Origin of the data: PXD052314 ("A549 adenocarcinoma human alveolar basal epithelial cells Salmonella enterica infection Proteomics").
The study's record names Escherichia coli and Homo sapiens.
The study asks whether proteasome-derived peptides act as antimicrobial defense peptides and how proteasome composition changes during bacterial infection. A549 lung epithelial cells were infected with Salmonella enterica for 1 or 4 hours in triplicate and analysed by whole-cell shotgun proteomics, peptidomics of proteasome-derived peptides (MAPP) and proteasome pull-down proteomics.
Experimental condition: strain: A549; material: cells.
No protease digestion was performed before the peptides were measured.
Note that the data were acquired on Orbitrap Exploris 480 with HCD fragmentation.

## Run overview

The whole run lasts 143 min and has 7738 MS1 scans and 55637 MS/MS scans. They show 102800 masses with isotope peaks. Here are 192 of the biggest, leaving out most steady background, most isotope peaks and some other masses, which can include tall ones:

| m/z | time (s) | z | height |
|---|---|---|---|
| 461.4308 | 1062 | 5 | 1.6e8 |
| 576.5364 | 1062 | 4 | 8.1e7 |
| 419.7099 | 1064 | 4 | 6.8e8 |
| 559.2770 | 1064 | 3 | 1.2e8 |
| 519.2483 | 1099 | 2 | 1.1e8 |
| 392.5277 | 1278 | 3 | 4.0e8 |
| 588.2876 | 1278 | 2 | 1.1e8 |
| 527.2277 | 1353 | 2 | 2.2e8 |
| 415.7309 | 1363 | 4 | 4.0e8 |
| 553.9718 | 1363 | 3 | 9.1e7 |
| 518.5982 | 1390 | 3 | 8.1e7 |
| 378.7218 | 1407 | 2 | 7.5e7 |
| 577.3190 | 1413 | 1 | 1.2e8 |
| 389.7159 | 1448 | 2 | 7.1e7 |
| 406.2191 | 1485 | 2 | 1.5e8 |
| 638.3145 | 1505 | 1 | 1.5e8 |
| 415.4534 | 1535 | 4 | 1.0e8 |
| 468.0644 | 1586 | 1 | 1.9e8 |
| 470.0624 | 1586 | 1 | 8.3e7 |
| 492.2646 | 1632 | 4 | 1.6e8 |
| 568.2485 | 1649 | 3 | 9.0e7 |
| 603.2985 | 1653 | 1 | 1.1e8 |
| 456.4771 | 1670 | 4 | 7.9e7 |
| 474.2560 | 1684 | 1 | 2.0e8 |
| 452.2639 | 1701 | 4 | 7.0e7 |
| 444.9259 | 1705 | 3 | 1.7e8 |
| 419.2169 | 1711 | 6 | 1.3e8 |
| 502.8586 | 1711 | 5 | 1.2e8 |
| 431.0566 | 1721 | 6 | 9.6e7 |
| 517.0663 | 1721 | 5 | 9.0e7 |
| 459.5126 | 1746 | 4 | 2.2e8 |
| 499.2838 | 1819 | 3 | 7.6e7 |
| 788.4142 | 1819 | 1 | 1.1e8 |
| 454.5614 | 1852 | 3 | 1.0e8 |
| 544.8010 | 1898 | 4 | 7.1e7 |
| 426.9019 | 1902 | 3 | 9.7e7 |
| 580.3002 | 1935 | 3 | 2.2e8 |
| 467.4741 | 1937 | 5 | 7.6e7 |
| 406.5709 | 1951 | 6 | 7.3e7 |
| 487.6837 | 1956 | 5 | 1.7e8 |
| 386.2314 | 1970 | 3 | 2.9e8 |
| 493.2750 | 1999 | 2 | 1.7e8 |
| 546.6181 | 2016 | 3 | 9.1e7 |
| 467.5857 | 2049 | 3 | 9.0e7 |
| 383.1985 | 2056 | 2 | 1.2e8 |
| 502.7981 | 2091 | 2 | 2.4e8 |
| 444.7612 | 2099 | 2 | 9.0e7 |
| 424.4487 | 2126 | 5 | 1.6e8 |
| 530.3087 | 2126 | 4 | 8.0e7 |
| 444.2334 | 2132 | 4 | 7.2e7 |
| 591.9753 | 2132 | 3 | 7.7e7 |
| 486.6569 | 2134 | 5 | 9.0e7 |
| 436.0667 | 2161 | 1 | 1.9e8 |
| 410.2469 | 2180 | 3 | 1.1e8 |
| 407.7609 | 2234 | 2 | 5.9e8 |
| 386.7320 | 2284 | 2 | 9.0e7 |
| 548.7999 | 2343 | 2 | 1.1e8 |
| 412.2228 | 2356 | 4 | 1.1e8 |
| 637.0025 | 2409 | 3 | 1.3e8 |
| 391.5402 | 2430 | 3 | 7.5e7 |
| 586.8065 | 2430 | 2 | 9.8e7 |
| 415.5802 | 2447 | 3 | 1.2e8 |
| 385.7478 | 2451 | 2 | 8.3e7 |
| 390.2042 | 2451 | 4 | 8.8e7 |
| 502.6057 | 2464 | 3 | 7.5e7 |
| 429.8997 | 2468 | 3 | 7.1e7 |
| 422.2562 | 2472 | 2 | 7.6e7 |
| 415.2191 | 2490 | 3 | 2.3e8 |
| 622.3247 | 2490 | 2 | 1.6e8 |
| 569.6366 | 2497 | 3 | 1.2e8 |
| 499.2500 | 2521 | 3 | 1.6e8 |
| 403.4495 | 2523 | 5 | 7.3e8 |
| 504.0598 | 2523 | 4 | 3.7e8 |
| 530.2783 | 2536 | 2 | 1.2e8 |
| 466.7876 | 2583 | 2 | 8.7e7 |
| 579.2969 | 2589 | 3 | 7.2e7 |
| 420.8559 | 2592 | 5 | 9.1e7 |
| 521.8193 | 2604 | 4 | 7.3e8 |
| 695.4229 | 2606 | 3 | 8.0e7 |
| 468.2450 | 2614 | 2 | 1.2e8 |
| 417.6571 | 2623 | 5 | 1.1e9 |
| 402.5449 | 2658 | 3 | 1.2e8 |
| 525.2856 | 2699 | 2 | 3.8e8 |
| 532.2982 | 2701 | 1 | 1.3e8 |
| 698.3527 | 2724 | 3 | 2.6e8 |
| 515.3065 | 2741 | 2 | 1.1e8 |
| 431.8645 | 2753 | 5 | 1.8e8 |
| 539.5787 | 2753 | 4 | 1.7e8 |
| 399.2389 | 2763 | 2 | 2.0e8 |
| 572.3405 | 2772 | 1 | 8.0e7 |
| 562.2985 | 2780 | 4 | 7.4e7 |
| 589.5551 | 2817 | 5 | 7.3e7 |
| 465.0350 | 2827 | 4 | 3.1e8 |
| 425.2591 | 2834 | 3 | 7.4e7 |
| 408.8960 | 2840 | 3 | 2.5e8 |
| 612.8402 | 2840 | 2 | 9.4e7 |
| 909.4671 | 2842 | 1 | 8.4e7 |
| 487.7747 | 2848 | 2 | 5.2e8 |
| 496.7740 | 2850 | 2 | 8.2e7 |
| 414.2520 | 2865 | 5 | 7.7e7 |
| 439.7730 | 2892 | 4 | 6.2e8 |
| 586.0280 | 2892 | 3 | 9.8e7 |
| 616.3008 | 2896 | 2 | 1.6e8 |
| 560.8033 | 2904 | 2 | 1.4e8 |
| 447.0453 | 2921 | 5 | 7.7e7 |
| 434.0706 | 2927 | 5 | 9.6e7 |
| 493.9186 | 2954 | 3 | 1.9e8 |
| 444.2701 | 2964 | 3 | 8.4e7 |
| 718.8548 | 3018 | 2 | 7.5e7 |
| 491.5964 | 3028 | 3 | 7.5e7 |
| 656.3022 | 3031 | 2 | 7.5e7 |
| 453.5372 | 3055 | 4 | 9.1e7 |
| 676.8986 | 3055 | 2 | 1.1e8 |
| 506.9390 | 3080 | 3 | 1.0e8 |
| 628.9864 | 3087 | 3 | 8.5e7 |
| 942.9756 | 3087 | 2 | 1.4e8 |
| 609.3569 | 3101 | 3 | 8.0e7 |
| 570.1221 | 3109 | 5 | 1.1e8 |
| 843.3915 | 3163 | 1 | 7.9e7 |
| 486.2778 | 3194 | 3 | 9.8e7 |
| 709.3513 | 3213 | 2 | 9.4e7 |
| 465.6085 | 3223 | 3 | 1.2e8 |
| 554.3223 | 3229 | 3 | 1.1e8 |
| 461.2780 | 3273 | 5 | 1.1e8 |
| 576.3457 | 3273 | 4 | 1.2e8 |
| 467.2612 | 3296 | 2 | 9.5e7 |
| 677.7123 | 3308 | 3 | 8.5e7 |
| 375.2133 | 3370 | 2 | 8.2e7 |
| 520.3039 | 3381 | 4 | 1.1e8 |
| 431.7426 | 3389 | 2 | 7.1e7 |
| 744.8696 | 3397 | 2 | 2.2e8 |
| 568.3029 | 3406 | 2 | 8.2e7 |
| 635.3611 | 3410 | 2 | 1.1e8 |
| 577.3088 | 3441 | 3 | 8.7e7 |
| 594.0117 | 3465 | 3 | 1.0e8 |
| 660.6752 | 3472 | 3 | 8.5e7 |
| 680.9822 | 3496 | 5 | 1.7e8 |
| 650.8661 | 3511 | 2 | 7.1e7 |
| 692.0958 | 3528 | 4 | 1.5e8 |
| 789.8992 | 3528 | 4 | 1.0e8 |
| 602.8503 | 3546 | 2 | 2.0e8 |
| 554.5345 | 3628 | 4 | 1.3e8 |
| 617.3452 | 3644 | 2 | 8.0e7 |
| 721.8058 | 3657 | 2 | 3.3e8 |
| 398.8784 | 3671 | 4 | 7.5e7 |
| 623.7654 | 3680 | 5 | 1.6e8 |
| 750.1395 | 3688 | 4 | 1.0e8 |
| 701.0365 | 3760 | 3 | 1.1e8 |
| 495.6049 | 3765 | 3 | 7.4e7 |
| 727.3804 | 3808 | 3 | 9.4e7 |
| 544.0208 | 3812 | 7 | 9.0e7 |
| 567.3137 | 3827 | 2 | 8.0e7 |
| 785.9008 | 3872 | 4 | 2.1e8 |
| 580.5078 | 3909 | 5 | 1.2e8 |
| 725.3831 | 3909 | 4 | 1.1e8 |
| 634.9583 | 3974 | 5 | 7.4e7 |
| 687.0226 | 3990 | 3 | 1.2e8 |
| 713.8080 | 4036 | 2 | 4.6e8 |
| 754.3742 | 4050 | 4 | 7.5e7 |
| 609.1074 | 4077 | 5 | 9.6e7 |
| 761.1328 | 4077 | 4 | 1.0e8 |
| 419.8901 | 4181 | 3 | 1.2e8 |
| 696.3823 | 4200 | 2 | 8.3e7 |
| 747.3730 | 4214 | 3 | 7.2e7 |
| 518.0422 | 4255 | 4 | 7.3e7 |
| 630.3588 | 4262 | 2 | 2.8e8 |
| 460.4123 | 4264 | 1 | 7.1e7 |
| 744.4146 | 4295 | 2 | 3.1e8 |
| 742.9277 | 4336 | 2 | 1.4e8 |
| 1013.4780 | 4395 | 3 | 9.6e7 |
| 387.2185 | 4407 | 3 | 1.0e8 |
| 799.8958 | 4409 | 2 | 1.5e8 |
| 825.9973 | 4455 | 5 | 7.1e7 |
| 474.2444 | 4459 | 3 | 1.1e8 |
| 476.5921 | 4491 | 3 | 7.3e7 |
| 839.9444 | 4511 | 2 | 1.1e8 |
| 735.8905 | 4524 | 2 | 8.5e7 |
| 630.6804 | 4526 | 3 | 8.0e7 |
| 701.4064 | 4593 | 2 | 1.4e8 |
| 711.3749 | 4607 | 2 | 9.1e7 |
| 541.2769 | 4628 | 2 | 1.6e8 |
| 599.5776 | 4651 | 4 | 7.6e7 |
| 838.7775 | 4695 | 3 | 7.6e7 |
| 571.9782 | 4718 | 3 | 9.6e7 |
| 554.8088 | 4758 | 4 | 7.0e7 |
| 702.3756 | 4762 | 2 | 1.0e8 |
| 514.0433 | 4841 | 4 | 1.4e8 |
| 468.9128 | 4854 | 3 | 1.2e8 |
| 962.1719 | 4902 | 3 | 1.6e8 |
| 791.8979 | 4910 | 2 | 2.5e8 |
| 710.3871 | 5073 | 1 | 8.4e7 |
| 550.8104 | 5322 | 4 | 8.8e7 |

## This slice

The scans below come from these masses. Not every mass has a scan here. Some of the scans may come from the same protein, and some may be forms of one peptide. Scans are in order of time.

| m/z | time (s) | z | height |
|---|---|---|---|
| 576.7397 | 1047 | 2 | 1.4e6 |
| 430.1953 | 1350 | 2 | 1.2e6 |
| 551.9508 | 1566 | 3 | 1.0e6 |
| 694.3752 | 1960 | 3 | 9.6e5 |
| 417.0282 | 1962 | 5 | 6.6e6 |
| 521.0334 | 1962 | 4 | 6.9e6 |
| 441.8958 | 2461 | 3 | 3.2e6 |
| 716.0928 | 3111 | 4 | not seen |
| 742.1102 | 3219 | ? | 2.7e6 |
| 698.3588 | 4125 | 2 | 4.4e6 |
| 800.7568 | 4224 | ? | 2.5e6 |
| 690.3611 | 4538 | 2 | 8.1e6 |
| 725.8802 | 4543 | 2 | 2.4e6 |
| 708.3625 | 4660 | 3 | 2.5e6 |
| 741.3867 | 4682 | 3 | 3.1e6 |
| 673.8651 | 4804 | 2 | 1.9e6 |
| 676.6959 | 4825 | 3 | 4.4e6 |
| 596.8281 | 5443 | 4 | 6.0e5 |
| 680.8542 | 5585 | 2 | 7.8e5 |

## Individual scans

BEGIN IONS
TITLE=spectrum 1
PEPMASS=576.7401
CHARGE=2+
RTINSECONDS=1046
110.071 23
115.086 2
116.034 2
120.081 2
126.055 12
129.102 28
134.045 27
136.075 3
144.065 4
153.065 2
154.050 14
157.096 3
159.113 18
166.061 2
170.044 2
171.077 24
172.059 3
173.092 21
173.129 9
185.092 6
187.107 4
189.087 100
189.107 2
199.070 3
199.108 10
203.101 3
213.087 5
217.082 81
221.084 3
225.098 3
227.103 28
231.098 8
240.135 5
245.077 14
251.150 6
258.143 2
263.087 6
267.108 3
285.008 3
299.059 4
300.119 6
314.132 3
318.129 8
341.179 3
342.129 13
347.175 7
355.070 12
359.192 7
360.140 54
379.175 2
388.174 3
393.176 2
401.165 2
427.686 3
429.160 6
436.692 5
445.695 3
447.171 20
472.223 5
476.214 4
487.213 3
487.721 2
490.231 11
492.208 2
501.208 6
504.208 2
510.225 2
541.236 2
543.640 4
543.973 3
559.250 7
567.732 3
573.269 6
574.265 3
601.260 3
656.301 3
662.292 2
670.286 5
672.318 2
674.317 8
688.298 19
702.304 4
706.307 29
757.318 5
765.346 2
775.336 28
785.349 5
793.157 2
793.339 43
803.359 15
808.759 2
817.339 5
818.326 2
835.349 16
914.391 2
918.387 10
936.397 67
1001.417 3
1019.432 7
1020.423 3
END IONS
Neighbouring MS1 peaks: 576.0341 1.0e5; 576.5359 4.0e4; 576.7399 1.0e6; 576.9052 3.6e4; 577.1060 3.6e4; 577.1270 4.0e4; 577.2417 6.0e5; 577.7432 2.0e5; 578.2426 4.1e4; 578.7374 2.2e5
Labelled peaks: 134.045 y1, 263.087 y2, 360.140 y3, 835.349 y7, 936.397 y8, 217.082 b2, 318.129 b3, 447.171 b4, 706.307 b6, 793.339 b7, 445.695 b8++, 1019.432 b9, 510.225 b9++, 116.034 y1-H2O, 245.077 y2-H2O, 342.129 y3-H2O, 817.339 y7-H2O, 818.326 y7-NH3, 918.387 y8-H2O, 199.070 b2-H2O, 300.119 b3-H2O, 429.160 b4-H2O, 688.298 b6-H2O, 775.336 b7-H2O, 436.692 b8-H2O++, 1001.417 b9-H2O, 189.087 a2, 765.346 a7, 567.732 p-H2O++, 157.096 int. SP-CO, 185.092 int. SP, 199.108 int. PE-CO, 203.101 int. ET-CO, 213.087 int. ET-H2O, 227.103 int. PE, 231.098 int. ET, 240.135 int. EK-H2O, 258.143 int. EK, 314.132 int. SPE, 341.179 int. TEK-H2O, 347.175 int. KMS, 359.192 int. TEK, 476.214 int. EKMS, 490.231 int. TEKM
Possible identities: {"SETEKMSPED": "99%"}
Protein: Ubiquitin carboxyl-terminal hydrolase isozyme L1 (UCHL1, P09936)

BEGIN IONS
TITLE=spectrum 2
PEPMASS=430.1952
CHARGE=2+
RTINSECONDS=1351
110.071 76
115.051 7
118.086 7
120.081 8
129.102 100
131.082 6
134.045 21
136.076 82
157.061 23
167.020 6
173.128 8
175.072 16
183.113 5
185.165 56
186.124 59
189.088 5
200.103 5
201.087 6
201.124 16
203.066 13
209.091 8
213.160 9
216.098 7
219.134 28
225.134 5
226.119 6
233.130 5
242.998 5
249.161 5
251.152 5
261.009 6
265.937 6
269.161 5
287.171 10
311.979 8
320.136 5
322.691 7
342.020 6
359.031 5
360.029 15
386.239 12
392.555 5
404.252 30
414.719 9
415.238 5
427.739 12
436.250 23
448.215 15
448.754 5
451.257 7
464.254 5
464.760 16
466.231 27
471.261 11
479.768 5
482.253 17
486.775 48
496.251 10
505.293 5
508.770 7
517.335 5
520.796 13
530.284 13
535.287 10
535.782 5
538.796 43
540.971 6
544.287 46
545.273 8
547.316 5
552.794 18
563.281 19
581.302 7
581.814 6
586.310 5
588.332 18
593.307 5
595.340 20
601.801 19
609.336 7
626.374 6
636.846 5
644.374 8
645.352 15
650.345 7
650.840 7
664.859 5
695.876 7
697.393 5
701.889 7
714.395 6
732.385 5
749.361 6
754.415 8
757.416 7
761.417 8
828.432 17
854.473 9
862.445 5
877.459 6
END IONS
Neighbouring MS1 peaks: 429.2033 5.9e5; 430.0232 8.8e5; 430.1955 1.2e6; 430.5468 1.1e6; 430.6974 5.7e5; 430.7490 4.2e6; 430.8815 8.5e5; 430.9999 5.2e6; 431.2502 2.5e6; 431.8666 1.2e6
Labelled peaks: nothing assigned
Possible identities: no reliable match

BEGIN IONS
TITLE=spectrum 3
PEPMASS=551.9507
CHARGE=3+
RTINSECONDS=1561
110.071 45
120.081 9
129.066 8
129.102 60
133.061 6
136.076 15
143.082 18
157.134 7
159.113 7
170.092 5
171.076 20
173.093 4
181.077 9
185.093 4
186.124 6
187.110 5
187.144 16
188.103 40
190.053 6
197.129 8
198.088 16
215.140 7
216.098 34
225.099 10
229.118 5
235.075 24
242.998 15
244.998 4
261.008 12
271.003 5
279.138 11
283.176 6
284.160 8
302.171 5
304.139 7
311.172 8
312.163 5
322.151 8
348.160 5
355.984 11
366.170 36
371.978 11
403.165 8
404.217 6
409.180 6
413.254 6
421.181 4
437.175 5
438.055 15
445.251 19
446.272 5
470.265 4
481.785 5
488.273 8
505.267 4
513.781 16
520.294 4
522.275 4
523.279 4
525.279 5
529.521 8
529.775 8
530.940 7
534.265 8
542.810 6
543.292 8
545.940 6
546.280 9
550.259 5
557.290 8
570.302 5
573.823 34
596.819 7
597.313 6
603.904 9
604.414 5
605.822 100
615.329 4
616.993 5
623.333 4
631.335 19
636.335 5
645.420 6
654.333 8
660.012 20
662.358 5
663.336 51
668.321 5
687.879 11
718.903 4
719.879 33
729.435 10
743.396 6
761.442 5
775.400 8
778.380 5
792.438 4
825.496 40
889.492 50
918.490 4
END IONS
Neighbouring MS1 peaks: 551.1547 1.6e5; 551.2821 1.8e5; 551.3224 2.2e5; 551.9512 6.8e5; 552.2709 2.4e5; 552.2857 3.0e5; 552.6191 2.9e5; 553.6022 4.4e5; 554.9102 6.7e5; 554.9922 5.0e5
Labelled peaks: 446.272 y4, 792.438 y7, 889.492 y8, 445.251 y8++, 513.781 y9++, 557.290 y10++, 605.822 y11++, 663.336 y12++, 719.879 y13++, 216.098 b2, 825.496 y8-CH4SO, 413.254 y8-CH4SO++, 505.267 y9-NH3++, 573.823 y11-CH4SO++, 596.819 y11-H2O++, 597.313 y11-NH3++, 631.335 y12-CH4SO++, 654.333 y12-H2O++, 687.879 y13-CH4SO++, 198.088 b2-H2O, 311.172 b3-H2O, 188.103 a2, 546.280 p-NH3+++, 304.139 int. PSH-H2O, 322.151 int. PSH, 437.175 int. DPSH, 110.071 Imm-H
Possible identities: {"NTIDPSHPM(+15.99)AKLSRA": "99%"}
Protein: Alanine--tRNA ligase, cytoplasmic (AARS1, P49588)

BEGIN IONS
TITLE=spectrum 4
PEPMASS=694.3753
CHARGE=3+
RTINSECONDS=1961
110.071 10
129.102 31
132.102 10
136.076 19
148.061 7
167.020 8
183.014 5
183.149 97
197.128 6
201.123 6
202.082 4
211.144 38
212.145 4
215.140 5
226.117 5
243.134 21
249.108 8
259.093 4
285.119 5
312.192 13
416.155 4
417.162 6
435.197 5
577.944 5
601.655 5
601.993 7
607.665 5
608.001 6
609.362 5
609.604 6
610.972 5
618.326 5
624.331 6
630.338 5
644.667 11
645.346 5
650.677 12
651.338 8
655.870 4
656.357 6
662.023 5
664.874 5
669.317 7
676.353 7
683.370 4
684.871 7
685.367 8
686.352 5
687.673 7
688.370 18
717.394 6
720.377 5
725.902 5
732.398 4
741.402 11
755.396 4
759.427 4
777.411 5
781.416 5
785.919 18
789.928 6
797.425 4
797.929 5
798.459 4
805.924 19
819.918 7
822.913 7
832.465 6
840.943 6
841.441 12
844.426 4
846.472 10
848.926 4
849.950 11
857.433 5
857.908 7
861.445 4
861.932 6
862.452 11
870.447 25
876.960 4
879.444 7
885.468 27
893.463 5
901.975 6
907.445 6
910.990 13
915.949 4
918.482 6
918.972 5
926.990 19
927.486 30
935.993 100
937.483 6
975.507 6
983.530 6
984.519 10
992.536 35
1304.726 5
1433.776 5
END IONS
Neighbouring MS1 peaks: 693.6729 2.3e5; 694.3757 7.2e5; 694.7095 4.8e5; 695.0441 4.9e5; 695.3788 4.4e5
Labelled peaks: 132.102 y1, 759.427 y6, 1304.726 y10, 1433.776 y11, 717.394 y11++, 785.919 y12++, 849.950 y13++, 885.468 y14++, 935.993 y15++, 624.331 y15+++, 992.536 y16++, 662.023 y16+++, 211.144 b2, 312.192 b3, 725.902 b12++, 789.928 b13++, 846.472 b14++, 910.990 b15++, 975.507 b16++, 243.134 y2-H2O, 777.411 y12-NH3++, 840.943 y13-H2O++, 841.441 y13-NH3++, 876.960 y14-NH3++, 926.990 y15-H2O++, 927.486 y15-NH3++, 983.530 y16-H2O++, 630.338 b6-H2O, 781.416 b13-NH3++, 183.149 a2, 688.370 p-H2O+++, 197.128 int. LT-H2O, 215.140 int. LT, 259.093 int. EE, 110.071 Imm-H
Possible identities: {"PLTAQHENFRKKQIEEL": "99%"}
Protein: Ubiquitin carboxyl-terminal hydrolase isozyme L1 (UCHL1, P09936)

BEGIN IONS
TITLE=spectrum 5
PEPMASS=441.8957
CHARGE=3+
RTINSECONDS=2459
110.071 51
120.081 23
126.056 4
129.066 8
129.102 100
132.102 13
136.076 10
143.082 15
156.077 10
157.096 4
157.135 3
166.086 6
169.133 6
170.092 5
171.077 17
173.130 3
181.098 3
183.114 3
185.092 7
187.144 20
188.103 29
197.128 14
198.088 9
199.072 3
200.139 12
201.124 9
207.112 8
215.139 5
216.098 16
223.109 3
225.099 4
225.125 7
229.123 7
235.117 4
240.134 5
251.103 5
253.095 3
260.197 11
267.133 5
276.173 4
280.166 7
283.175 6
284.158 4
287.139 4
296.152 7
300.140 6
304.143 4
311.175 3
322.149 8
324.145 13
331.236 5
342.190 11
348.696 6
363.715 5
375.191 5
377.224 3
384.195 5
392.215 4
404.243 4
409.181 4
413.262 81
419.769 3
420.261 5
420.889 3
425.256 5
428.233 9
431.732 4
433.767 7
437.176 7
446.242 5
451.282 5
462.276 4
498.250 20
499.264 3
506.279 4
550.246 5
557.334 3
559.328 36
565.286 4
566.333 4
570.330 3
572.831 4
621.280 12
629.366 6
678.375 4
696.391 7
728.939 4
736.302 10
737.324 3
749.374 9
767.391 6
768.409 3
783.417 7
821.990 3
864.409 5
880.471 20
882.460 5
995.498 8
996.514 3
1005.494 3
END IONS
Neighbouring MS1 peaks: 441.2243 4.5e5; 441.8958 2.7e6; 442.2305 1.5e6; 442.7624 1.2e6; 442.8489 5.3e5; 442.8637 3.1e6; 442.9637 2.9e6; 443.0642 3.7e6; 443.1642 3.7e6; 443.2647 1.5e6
Against scan 3, the neutral mass is about 330.16 Da lighter. The peaks in common include that scan's b2. Moved by the same mass, divided by the ion's charge: scan 3's y7 to 462.276 (y4 here), y8 to 559.328 (y5 here), y8++ to 280.166 (y5++ here), y9++ to 348.696 (y6++ here), y10++ to 392.215 (y7++ here).
Labelled peaks: 132.102 y1, 260.197 y2, 331.236 y3, 462.276 y4, 559.328 y5, 280.166 y5++, 696.391 y6, 348.696 y6++, 783.417 y7, 392.215 y7++, 880.471 y8, 995.498 y9, 498.250 y9++, 216.098 b2, 431.732 y8-H2O++, 198.088 b2-H2O, 199.072 b2-NH3, 311.175 b3-H2O, 188.103 a2, 300.140 int. PMA, 304.143 int. PSH-H2O, 322.149 int. PSH, 428.233 int. PMAK, 437.176 int. DPSH, 550.246 int. PSHPM, 621.280 int. PSHPMA, 110.071 Imm-H
Possible identities: {"NTIDPSHPMAKL": "99%"}
Protein: Alanine--tRNA ligase, cytoplasmic (AARS1, P49588)

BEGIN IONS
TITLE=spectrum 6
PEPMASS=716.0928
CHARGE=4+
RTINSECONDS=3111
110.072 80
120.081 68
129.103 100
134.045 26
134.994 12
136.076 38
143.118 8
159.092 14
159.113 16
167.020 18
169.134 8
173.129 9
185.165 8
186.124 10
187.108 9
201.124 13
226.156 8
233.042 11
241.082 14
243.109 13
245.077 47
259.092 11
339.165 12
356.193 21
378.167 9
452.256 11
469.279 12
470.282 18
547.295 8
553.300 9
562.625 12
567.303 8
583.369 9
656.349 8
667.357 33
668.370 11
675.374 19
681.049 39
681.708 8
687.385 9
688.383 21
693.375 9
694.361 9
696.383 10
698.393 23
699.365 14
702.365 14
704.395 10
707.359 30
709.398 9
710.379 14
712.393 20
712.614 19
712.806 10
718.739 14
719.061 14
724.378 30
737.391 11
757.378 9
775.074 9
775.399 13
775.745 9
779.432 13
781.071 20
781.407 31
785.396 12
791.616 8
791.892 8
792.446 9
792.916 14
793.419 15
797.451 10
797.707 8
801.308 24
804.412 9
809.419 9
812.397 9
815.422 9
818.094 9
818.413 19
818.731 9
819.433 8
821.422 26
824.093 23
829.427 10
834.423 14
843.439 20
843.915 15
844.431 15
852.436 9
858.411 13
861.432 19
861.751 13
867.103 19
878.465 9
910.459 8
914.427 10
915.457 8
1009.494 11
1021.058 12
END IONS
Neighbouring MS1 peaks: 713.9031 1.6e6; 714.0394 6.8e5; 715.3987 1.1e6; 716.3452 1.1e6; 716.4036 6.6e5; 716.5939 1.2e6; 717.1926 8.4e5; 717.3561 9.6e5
Labelled peaks: 134.045 y1, 693.375 b5, 878.465 b7, 667.357 b11++, 724.378 b12++, 792.916 b13++, 843.439 b14++, 562.625 b14+++, 737.391 b19+++, 781.071 b20+++, 824.093 b21+++, 867.103 b22+++, 245.077 y2-H2O, 675.374 b5-H2O, 861.432 b7-NH3, 834.423 b14-H2O++, 656.349 int. PKELGM, 110.072 Imm-H, 120.081 Imm-F, 781.407 b20+++ M+1, 793.419 b13++ M+1
Possible identities: {"RFLFEGQRIADNHTPKELGMEEED": "90%"}
Protein: Small ubiquitin-related modifier 1 (SUMO1, P63165)

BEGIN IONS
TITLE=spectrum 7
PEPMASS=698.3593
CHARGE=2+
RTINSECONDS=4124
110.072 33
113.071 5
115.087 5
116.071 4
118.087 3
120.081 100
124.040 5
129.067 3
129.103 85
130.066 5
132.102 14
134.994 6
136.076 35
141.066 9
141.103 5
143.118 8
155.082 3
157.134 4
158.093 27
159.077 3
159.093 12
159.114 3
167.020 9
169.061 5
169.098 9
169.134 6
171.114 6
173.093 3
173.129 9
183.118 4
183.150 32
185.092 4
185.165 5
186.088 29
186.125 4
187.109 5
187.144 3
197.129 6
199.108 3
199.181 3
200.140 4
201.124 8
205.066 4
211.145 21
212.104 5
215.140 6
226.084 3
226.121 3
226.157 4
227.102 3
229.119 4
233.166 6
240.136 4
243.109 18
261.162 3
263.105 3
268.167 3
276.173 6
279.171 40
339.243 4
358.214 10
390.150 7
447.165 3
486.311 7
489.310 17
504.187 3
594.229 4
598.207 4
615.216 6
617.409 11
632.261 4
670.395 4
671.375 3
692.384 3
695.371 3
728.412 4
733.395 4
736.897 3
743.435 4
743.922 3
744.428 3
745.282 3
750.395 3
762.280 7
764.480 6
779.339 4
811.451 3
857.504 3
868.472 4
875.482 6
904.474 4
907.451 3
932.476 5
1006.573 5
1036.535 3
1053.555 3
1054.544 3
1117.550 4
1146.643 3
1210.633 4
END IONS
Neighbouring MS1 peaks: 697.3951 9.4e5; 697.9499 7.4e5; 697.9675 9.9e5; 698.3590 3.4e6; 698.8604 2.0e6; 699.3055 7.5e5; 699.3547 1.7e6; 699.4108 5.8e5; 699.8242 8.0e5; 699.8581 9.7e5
Labelled peaks: 132.102 y1, 279.171 y2, 489.310 y4, 617.409 y5, 764.480 y6, 1006.573 y8, 1210.633 y10, 186.088 b2, 243.109 b3, 390.150 b4, 504.187 b5, 1117.550 b10, 261.162 y2-H2O, 169.061 b2-NH3, 226.084 b3-NH3, 615.216 b6-NH3, 1053.555 b10-CH4SO, 158.093 a2, 339.243 int. KPI, 358.214 int. PIF, 447.165 int. GM(+15.99)NQ, 486.311 int. FKPI, 120.081 Imm-F
Possible identities: {"NAGM(+15.99)NQFKPIFL": "99%"}
Protein: Alanine--tRNA ligase, cytoplasmic (AARS1, P49588) (or a close relative)

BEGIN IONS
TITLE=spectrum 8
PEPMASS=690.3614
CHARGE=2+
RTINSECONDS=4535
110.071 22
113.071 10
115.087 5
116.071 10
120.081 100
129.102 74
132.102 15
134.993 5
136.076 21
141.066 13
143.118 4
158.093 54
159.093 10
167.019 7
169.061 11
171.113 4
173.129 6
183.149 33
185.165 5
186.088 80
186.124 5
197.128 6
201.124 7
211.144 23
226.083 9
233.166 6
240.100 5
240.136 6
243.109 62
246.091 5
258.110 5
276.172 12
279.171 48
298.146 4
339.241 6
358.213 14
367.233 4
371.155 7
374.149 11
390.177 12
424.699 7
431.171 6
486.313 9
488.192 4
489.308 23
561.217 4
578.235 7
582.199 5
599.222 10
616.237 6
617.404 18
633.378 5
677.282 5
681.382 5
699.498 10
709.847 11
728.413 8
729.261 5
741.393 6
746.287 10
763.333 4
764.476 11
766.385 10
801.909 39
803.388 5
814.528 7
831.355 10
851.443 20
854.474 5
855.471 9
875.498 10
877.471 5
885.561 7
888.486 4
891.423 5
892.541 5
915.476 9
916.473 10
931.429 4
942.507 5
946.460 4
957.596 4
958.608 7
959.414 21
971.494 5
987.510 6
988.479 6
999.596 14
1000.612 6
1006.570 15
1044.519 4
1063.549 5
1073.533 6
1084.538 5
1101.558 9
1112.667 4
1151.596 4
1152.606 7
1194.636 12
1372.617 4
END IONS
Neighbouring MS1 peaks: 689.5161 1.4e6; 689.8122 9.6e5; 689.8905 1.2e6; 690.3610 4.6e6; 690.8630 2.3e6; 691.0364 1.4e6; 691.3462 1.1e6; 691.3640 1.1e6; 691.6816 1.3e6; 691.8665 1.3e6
Relative to scan 7, this peptide measures about 16.00 Da lighter. Recurring here: scan 7's b2, b3, y1, y2, y4, y5, y6 and y8. Shifted by that mass: that scan's b4 to 374.149, b5 to 488.192, b10 to 1101.558, y10 to 1194.636.
Labelled peaks: 132.102 y1, 279.171 y2, 489.308 y4, 617.404 y5, 764.476 y6, 892.541 y7, 1006.570 y8, 1194.636 y10, 186.088 b2, 243.109 b3, 374.149 b4, 488.192 b5, 891.423 b8, 988.479 b9, 1101.558 b10, 875.498 y7-NH3, 169.061 b2-NH3, 226.083 b3-NH3, 599.222 b6-NH3, 746.287 b7-NH3, 1084.538 b10-NH3, 158.093 a2, 183.149 int. PI-CO, 211.144 int. PI, 246.091 int. MN, 276.172 int. FK, 339.241 int. KPI, 358.213 int. PIF, 390.177 int. NQF, 431.171 int. GMNQ, 120.081 Imm-F
Possible identities: {"NAGMNQFKPIFL": "99%"}
Protein: Alanine--tRNA ligase, cytoplasmic (AARS1, P49588) (or a close relative)

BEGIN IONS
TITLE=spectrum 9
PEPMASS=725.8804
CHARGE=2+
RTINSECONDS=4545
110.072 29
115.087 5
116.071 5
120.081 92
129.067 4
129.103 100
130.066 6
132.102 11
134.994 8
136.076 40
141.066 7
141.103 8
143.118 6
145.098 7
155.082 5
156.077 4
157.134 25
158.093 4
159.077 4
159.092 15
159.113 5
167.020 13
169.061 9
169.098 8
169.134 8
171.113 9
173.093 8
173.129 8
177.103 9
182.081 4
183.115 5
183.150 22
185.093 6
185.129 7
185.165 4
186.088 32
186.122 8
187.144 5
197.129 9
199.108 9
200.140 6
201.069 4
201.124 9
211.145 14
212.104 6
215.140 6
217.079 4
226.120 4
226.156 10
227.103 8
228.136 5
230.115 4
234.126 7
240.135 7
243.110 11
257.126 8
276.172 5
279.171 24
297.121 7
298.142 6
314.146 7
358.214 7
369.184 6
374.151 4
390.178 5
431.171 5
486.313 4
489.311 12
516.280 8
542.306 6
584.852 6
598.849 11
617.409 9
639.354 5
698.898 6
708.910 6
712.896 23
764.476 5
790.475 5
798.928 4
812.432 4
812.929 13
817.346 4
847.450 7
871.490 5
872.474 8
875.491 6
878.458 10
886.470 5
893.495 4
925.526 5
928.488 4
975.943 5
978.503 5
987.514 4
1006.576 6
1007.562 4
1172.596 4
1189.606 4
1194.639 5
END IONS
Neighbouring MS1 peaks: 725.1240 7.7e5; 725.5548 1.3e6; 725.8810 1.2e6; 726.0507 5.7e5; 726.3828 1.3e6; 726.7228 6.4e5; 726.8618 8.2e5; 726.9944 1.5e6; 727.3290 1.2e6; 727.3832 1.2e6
Against scan 8, the neutral mass is about 71.04 Da heavier. Shared peaks include scan 8's y1, y2, y4, y5, y6, y8 and y10. Moved by the same mass: that scan's b2 to 257.126 (b3 here), b3 to 314.146 (b4 here), b10 to 1172.596 (b11 here).
Labelled peaks: 132.102 y1, 279.171 y2, 489.311 y4, 617.409 y5, 764.476 y6, 1006.576 y8, 1194.639 y10, 186.088 b2, 257.126 b3, 314.146 b4, 1172.596 b11, 169.061 b2-NH3, 297.121 b4-NH3, 158.093 a2, 243.110 int. NAG, 358.214 int. PIF, 374.151 int. MNQ, 390.178 int. NQF, 431.171 int. GMNQ, 486.313 int. FKPI, 120.081 Imm-F
Possible identities: {"ANAGMNQFKPIFL": "99%"}
Protein: Alanine--tRNA ligase, cytoplasmic (AARS1, P49588)

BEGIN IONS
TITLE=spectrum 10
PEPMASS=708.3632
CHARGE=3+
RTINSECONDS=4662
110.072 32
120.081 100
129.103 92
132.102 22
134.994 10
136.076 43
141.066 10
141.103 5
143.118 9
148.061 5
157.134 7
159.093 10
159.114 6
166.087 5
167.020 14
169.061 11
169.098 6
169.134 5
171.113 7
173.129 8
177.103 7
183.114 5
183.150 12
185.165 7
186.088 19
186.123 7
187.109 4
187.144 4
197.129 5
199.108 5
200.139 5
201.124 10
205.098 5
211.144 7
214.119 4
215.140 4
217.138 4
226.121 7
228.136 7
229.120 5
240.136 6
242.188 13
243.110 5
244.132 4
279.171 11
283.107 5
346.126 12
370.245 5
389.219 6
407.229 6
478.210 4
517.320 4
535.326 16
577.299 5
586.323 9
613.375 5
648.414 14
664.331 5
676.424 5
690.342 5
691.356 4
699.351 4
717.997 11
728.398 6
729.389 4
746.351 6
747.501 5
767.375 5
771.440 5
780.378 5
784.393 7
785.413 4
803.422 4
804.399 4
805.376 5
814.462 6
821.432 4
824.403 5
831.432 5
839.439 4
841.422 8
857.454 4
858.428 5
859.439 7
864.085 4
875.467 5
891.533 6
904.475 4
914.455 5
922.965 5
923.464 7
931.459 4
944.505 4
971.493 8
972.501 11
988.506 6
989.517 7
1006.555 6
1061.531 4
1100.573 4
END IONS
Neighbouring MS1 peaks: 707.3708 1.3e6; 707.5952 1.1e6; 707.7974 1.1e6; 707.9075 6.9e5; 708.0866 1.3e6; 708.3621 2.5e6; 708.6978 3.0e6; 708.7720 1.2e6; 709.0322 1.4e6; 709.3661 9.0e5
Labelled peaks: 132.102 y1, 279.171 y2, 407.229 y3, 535.326 y4, 648.414 y5, 891.533 y8, 1006.555 y9, 186.088 b2, 784.393 b7, 841.422 b8, 922.965 b17++, 389.219 y3-H2O, 839.439 y15-H2O++, 169.061 b2-NH3, 283.107 b3-NH3, 767.375 b7-NH3, 824.403 b8-NH3, 914.455 b17-NH3++, 226.121 int. GSV-H2O, 244.132 int. GSV, 370.245 int. LKQ, 120.081 Imm-F, 923.464 b17++ M+1
Possible identities: {"ANNQDKLGFEDGSVLKQFL": "99%"}
Protein: Ubiquitin carboxyl-terminal hydrolase isozyme L1 (UCHL1, P09936)

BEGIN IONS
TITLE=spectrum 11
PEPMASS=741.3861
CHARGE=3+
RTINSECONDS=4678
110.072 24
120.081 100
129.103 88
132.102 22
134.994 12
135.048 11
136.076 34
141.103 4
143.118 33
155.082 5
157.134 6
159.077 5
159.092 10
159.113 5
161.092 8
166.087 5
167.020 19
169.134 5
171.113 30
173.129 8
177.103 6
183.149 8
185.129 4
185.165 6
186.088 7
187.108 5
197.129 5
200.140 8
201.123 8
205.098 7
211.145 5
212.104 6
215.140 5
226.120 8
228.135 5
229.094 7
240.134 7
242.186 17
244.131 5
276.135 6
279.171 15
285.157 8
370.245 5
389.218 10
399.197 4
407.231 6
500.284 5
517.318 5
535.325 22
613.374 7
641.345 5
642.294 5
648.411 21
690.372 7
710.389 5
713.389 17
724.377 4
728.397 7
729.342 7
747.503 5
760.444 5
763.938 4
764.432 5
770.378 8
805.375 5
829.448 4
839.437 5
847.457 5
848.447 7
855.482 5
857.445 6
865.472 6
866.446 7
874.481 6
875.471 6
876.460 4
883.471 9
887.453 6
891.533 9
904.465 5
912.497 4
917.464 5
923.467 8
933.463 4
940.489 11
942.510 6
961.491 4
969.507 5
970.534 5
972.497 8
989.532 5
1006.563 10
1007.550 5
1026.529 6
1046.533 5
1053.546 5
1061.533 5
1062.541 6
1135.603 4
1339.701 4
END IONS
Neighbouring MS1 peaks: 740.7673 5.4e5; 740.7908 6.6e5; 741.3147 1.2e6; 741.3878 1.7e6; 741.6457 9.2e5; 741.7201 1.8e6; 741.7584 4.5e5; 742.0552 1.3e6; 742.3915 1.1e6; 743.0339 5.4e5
Relative to scan 10, this peptide measures about 99.07 Da heavier. Recurring here: scan 10's y1, y2, y3, y4, y5, y8 and y9. Shifted by that mass, divided by the ion's charge: scan 10's b2 to 285.157 (b3 here), b7 to 883.471 (b8 here), b8 to 940.489 (b9 here), b17++ to 972.497 (b18++ here).
Labelled peaks: 132.102 y1, 279.171 y2, 407.231 y3, 535.325 y4, 648.411 y5, 891.533 y8, 1006.563 y9, 1135.603 y10, 1339.701 y12, 848.447 y15++, 969.507 y17++, 1026.529 y18++, 171.113 b2, 285.157 b3, 399.197 b4, 770.378 b7, 883.471 b8, 940.489 b9, 972.497 b18++, 389.218 y3-H2O, 517.318 y4-H2O, 989.532 y9-NH3, 866.446 b8-NH3, 923.467 b9-NH3, 729.342 b14-H2O++, 143.118 a2, 912.497 a9, 159.113 int. SV-CO, 177.103 int. GF-CO, 186.088 int. AN, 187.108 int. SV, 205.098 int. GF, 229.094 int. NN, 242.186 int. KL, 244.131 int. DK, 276.135 int. QF, 370.245 int. LKQ, 120.081 Imm-F
Possible identities: {"VANNQDKLGFEDGSVLKQFL": "99%"}
Protein: Ubiquitin carboxyl-terminal hydrolase isozyme L1 (UCHL1, P09936)

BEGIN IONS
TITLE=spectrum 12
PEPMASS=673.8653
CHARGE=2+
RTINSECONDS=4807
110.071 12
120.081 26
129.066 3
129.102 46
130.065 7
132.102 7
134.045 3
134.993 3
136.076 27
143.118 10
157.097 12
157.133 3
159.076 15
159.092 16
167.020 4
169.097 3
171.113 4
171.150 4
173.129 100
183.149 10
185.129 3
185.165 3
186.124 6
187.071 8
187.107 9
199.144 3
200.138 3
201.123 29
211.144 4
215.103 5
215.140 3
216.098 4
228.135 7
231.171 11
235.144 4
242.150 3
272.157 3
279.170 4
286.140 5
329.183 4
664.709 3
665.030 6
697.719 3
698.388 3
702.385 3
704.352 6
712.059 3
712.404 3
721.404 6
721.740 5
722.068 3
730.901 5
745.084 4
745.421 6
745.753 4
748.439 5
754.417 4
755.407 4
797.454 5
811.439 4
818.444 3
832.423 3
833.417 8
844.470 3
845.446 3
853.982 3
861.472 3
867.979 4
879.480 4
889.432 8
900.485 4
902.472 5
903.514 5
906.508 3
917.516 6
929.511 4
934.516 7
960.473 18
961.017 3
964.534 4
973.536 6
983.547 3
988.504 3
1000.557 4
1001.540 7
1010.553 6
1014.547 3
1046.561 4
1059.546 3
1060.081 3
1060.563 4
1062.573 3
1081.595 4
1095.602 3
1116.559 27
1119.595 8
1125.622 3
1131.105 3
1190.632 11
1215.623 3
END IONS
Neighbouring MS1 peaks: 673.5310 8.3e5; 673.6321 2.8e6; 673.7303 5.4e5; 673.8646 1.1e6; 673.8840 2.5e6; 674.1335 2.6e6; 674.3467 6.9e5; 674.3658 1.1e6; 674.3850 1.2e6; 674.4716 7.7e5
Labelled peaks: 132.102 y1, 231.171 y2, 748.439 y6, 934.516 y7, 1062.573 y8, 1119.595 y9, 1190.632 y10, 157.097 b2, 228.135 b3, 902.472 b8, 1001.540 b9, 1116.559 b10, 1215.623 b11, 129.102 a2, 200.138 a3, 973.536 a9, 120.081 Imm-F, 159.092 Imm-W
Possible identities: {"GVAGQWRFVDVL": "99%"}
Protein: Ubiquitin carboxyl-terminal hydrolase isozyme L1 (UCHL1, P09936)

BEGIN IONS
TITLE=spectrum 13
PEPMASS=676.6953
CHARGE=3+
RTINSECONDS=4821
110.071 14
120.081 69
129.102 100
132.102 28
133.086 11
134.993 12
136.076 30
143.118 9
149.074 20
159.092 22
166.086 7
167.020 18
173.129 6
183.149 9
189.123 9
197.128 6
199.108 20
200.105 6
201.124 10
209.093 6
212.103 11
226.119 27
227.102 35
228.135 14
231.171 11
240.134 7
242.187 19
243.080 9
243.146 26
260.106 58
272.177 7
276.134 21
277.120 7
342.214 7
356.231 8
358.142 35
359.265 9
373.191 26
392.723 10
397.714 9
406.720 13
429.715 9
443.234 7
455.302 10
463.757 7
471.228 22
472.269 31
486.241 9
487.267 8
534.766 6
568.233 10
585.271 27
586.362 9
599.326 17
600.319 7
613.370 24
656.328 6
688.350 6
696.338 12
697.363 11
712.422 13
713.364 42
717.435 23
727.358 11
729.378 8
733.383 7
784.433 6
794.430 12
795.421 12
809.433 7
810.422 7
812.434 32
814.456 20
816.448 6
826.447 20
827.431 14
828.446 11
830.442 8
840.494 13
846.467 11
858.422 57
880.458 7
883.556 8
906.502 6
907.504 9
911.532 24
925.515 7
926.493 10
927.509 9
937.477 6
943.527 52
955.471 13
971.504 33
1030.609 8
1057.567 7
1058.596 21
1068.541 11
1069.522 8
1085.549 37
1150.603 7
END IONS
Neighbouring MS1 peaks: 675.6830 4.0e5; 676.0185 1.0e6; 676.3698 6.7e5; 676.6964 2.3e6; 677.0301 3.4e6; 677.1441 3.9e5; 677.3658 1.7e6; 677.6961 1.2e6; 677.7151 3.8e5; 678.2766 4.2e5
Labelled peaks: 132.102 y1, 231.171 y2, 359.265 y3, 717.435 y6, 846.467 y7, 943.527 y8, 472.269 y8++, 1057.567 y9, 828.446 y14++, 260.106 b2, 373.191 b3, 729.378 b6, 858.422 b7, 429.715 b7++, 971.504 b8, 1085.549 b9, 656.328 b11++, 925.515 y8-H2O, 926.493 y8-NH3, 463.757 y8-NH3++, 243.080 b2-NH3, 534.766 b9-NH3++, 342.214 int. NKV, 356.231 int. LNK, 358.142 int. PME, 471.228 int. PMEI, 486.241 int. KPME, 487.267 int. MLNK, 585.271 int. PMEIN, 713.364 int. PEMLNK
Possible identities: {"MQLKPMEINPEMLNKVL": "99%"}
Protein: Ubiquitin carboxyl-terminal hydrolase isozyme L1 (UCHL1, P09936)

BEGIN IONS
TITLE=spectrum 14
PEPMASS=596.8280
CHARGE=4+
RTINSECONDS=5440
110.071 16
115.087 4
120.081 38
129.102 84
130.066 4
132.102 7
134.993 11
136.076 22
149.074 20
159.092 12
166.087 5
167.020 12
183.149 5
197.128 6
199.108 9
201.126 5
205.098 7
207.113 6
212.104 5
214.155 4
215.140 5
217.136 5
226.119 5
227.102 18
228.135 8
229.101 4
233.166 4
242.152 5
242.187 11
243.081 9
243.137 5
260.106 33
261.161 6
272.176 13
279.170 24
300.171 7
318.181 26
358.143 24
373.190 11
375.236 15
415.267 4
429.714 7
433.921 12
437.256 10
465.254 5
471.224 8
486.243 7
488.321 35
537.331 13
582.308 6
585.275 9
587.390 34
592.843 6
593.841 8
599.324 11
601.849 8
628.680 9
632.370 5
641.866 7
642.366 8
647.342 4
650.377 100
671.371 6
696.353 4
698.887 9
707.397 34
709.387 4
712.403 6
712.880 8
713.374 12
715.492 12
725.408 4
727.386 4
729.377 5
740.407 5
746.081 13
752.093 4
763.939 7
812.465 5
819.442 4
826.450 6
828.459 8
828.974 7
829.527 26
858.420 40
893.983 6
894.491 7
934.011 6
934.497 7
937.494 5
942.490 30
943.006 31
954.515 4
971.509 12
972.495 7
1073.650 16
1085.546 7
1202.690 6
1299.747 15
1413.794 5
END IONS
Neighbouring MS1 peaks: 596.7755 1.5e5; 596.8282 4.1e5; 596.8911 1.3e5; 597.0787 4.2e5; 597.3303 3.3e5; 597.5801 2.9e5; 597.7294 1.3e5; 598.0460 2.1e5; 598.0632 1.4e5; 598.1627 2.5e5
Against scan 13, this peptide measures about 356.22 Da heavier. Shared peaks include that scan's b2, b3, b6, b7, b7++, b8, b9 and y1. Shifted by that mass: that scan's y2 to 587.390 (y5 here), y3 to 715.492 (y6 here), y6 to 1073.650 (y9 here), y7 to 1202.690 (y10 here), y8 to 1299.747 (y11 here).
Labelled peaks: 132.102 y1, 375.236 y3, 488.321 y4, 587.390 y5, 715.492 y6, 829.527 y7, 415.267 y7++, 1073.650 y9, 537.331 y9++, 1202.690 y10, 601.849 y10++, 1299.747 y11, 650.377 y11++, 433.921 y11+++, 1413.794 y12, 707.397 y12++, 763.939 y13++, 828.459 y14++, 893.983 y15++, 628.680 y16+++, 671.371 y17+++, 260.106 b2, 373.190 b3, 729.377 b6, 858.420 b7, 429.714 b7++, 971.509 b8, 1085.546 b9, 592.843 y10-H2O++, 641.866 y11-NH3++, 698.887 y12-NH3++, 934.011 y16-NH3++, 243.081 b2-NH3, 199.108 int. PE-CO, 212.104 int. NP, 214.155 int. QL-CO, 227.102 int. PE, 228.135 int. IN, 229.101 int. PM, 242.152 int. QL, 242.187 int. LK, 358.143 int. PME, 642.366 y11-NH3++ M+1, 894.491 y15++ M+1
Possible identities: {"MQLKPMEINPEMLNKVLSRL": "99%"}
Protein: Ubiquitin carboxyl-terminal hydrolase isozyme L1 (UCHL1, P09936)

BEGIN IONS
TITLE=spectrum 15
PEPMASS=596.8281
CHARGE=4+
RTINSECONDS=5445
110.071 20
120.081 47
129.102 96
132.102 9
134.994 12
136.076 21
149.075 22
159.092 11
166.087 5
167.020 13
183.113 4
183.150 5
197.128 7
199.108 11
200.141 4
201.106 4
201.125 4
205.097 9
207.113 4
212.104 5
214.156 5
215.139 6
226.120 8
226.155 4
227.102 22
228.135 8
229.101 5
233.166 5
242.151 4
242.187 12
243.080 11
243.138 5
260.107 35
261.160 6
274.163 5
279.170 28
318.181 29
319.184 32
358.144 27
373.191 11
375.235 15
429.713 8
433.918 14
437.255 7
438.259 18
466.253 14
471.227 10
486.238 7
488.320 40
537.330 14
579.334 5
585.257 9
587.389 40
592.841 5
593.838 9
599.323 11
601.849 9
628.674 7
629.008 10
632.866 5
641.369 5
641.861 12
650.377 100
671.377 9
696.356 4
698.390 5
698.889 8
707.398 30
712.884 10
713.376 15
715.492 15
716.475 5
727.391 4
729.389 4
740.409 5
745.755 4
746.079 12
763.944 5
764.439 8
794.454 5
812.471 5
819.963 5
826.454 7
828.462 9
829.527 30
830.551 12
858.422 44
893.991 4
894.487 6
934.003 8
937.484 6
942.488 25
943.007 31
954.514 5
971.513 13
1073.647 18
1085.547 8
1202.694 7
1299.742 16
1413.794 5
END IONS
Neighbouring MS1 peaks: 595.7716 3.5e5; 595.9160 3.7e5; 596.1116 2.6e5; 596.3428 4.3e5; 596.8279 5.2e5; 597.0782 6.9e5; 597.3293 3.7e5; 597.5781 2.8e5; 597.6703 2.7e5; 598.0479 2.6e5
Same precursor as scan 14 and at about the same time. Shared peaks include scan 14's y11+++, y12, y12++, y13++, y14++, y15++, y16+++ and y17+++.
Labelled peaks: 132.102 y1, 375.235 y3, 488.320 y4, 587.389 y5, 715.492 y6, 829.527 y7, 1073.647 y9, 537.330 y9++, 1202.694 y10, 601.849 y10++, 1299.742 y11, 650.377 y11++, 433.918 y11+++, 1413.794 y12, 707.398 y12++, 763.944 y13++, 828.462 y14++, 893.991 y15++, 628.674 y16+++, 671.377 y17+++, 260.107 b2, 373.191 b3, 729.389 b6, 858.422 b7, 429.713 b7++, 971.513 b8, 1085.547 b9, 592.841 y10-H2O++, 641.369 y11-H2O++, 641.861 y11-NH3++, 698.390 y12-H2O++, 698.889 y12-NH3++, 934.003 y16-NH3++, 243.080 b2-NH3, 183.113 int. LS-H2O, 199.108 int. PE-CO, 200.141 int. IN-CO, 201.106 int. PM-CO, 201.125 int. LS, 212.104 int. NP, 214.156 int. QL-CO, 226.155 int. KP, 227.102 int. PE, 228.135 int. IN, 229.101 int. PM, 242.151 int. QL, 242.187 int. LK, 358.144 int. PME, 471.227 int. PMEI, 486.238 int. KPME, 629.008 y16+++ M+1, 894.487 y15++ M+1
Possible identities: {"MQLKPMEINPEMLNKVLSRL": "99%"}
Protein: Ubiquitin carboxyl-terminal hydrolase isozyme L1 (UCHL1, P09936)

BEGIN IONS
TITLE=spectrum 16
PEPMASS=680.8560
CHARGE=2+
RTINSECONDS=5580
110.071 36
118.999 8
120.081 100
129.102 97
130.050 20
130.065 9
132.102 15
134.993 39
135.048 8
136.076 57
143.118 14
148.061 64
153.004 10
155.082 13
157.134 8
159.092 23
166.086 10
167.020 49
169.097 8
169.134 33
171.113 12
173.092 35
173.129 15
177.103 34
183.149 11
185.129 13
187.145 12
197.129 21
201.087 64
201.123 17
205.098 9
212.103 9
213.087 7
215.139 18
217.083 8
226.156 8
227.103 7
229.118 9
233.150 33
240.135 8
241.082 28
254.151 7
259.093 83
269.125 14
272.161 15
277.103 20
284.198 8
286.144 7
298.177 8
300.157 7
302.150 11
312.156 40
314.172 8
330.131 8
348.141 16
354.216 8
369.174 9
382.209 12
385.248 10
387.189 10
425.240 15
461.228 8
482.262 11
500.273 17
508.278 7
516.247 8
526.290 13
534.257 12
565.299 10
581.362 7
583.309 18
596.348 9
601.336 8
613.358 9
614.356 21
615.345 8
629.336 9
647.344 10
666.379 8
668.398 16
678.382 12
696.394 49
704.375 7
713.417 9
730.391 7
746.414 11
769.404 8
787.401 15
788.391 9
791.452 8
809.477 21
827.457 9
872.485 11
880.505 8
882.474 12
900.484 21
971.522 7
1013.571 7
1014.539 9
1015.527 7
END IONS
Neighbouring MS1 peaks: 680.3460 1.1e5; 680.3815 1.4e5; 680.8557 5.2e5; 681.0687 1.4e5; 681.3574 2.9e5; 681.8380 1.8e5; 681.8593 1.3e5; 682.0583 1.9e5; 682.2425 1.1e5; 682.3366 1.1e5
Labelled peaks: 148.061 y1, 277.103 y2, 348.141 y3, 461.228 y4, 205.098 b2, 302.150 b3, 516.247 b5, 629.336 b6, 787.401 b8, 900.484 b9, 1013.571 b10, 130.050 y1-H2O, 259.093 y2-H2O, 330.131 y3-H2O, 827.457 y8-H2O, 882.474 b9-H2O, 177.103 a2, 601.336 a6, 872.485 a9, 254.151 int. LTG-H2O, 272.161 int. LTG, 284.198 int. GLI, 312.156 int. PVD, 314.172 int. IAE, 385.248 int. LTGL, 387.189 int. DLTG, 425.240 int. PVDL, 526.290 int. PVDLT, 583.309 int. PVDLTG, 120.081 Imm-F
Possible identities: {"GFPVDLTGLIAEE": "99%"}
Protein: Alanine--tRNA ligase, cytoplasmic (AARS1, P49588)

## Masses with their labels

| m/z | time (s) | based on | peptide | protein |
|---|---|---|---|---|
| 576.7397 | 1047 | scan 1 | SETEKMSPED | UCHL1 |
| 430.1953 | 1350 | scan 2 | unassigned | - |
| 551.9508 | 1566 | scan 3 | NTIDPSHPM(+15.99)AKLSRA | AARS1 |
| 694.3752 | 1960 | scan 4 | PLTAQHENFRKKQIEEL | UCHL1 |
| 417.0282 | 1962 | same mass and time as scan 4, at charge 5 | PLTAQHENFRKKQIEEL | UCHL1 |
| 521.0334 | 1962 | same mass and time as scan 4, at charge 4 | PLTAQHENFRKKQIEEL | UCHL1 |
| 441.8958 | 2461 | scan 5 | NTIDPSHPMAKL | AARS1 |
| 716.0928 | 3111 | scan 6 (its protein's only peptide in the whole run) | RFLFEGQRIADNHTPKELGMEEED | SUMO1 (rests on one peptide) |
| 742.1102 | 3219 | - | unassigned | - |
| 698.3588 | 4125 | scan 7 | NAGM(+15.99)NQFKPIFL | AARS1 (or a close relative) |
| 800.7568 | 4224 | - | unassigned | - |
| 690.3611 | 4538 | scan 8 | NAGMNQFKPIFL | AARS1 (or a close relative) |
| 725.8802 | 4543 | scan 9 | ANAGMNQFKPIFL | AARS1 |
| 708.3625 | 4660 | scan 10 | ANNQDKLGFEDGSVLKQFL | UCHL1 |
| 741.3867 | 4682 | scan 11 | VANNQDKLGFEDGSVLKQFL | UCHL1 |
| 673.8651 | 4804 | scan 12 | GVAGQWRFVDVL | UCHL1 |
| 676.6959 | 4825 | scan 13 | MQLKPMEINPEMLNKVL | UCHL1 |
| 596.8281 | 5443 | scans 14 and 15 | MQLKPMEINPEMLNKVLSRL | UCHL1 |
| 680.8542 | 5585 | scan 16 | GFPVDLTGLIAEE | AARS1 |

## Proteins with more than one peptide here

- Scans 1, 4, 10, 11, 12, 13, 14 and 15: 7 peptides of Ubiquitin carboxyl-terminal hydrolase isozyme L1 (UCHL1, P09936). These scans cover residues 1-32, 54-70 and 99-128 of its 223 residues.
- Scans 3, 5, 7, 8, 9 and 16: 5 peptides of Alanine--tRNA ligase, cytoplasmic (AARS1, P49588). These scans cover residues 42-69 and 419-431 of its 968 residues. 1 of the peptides could also come from a close relative.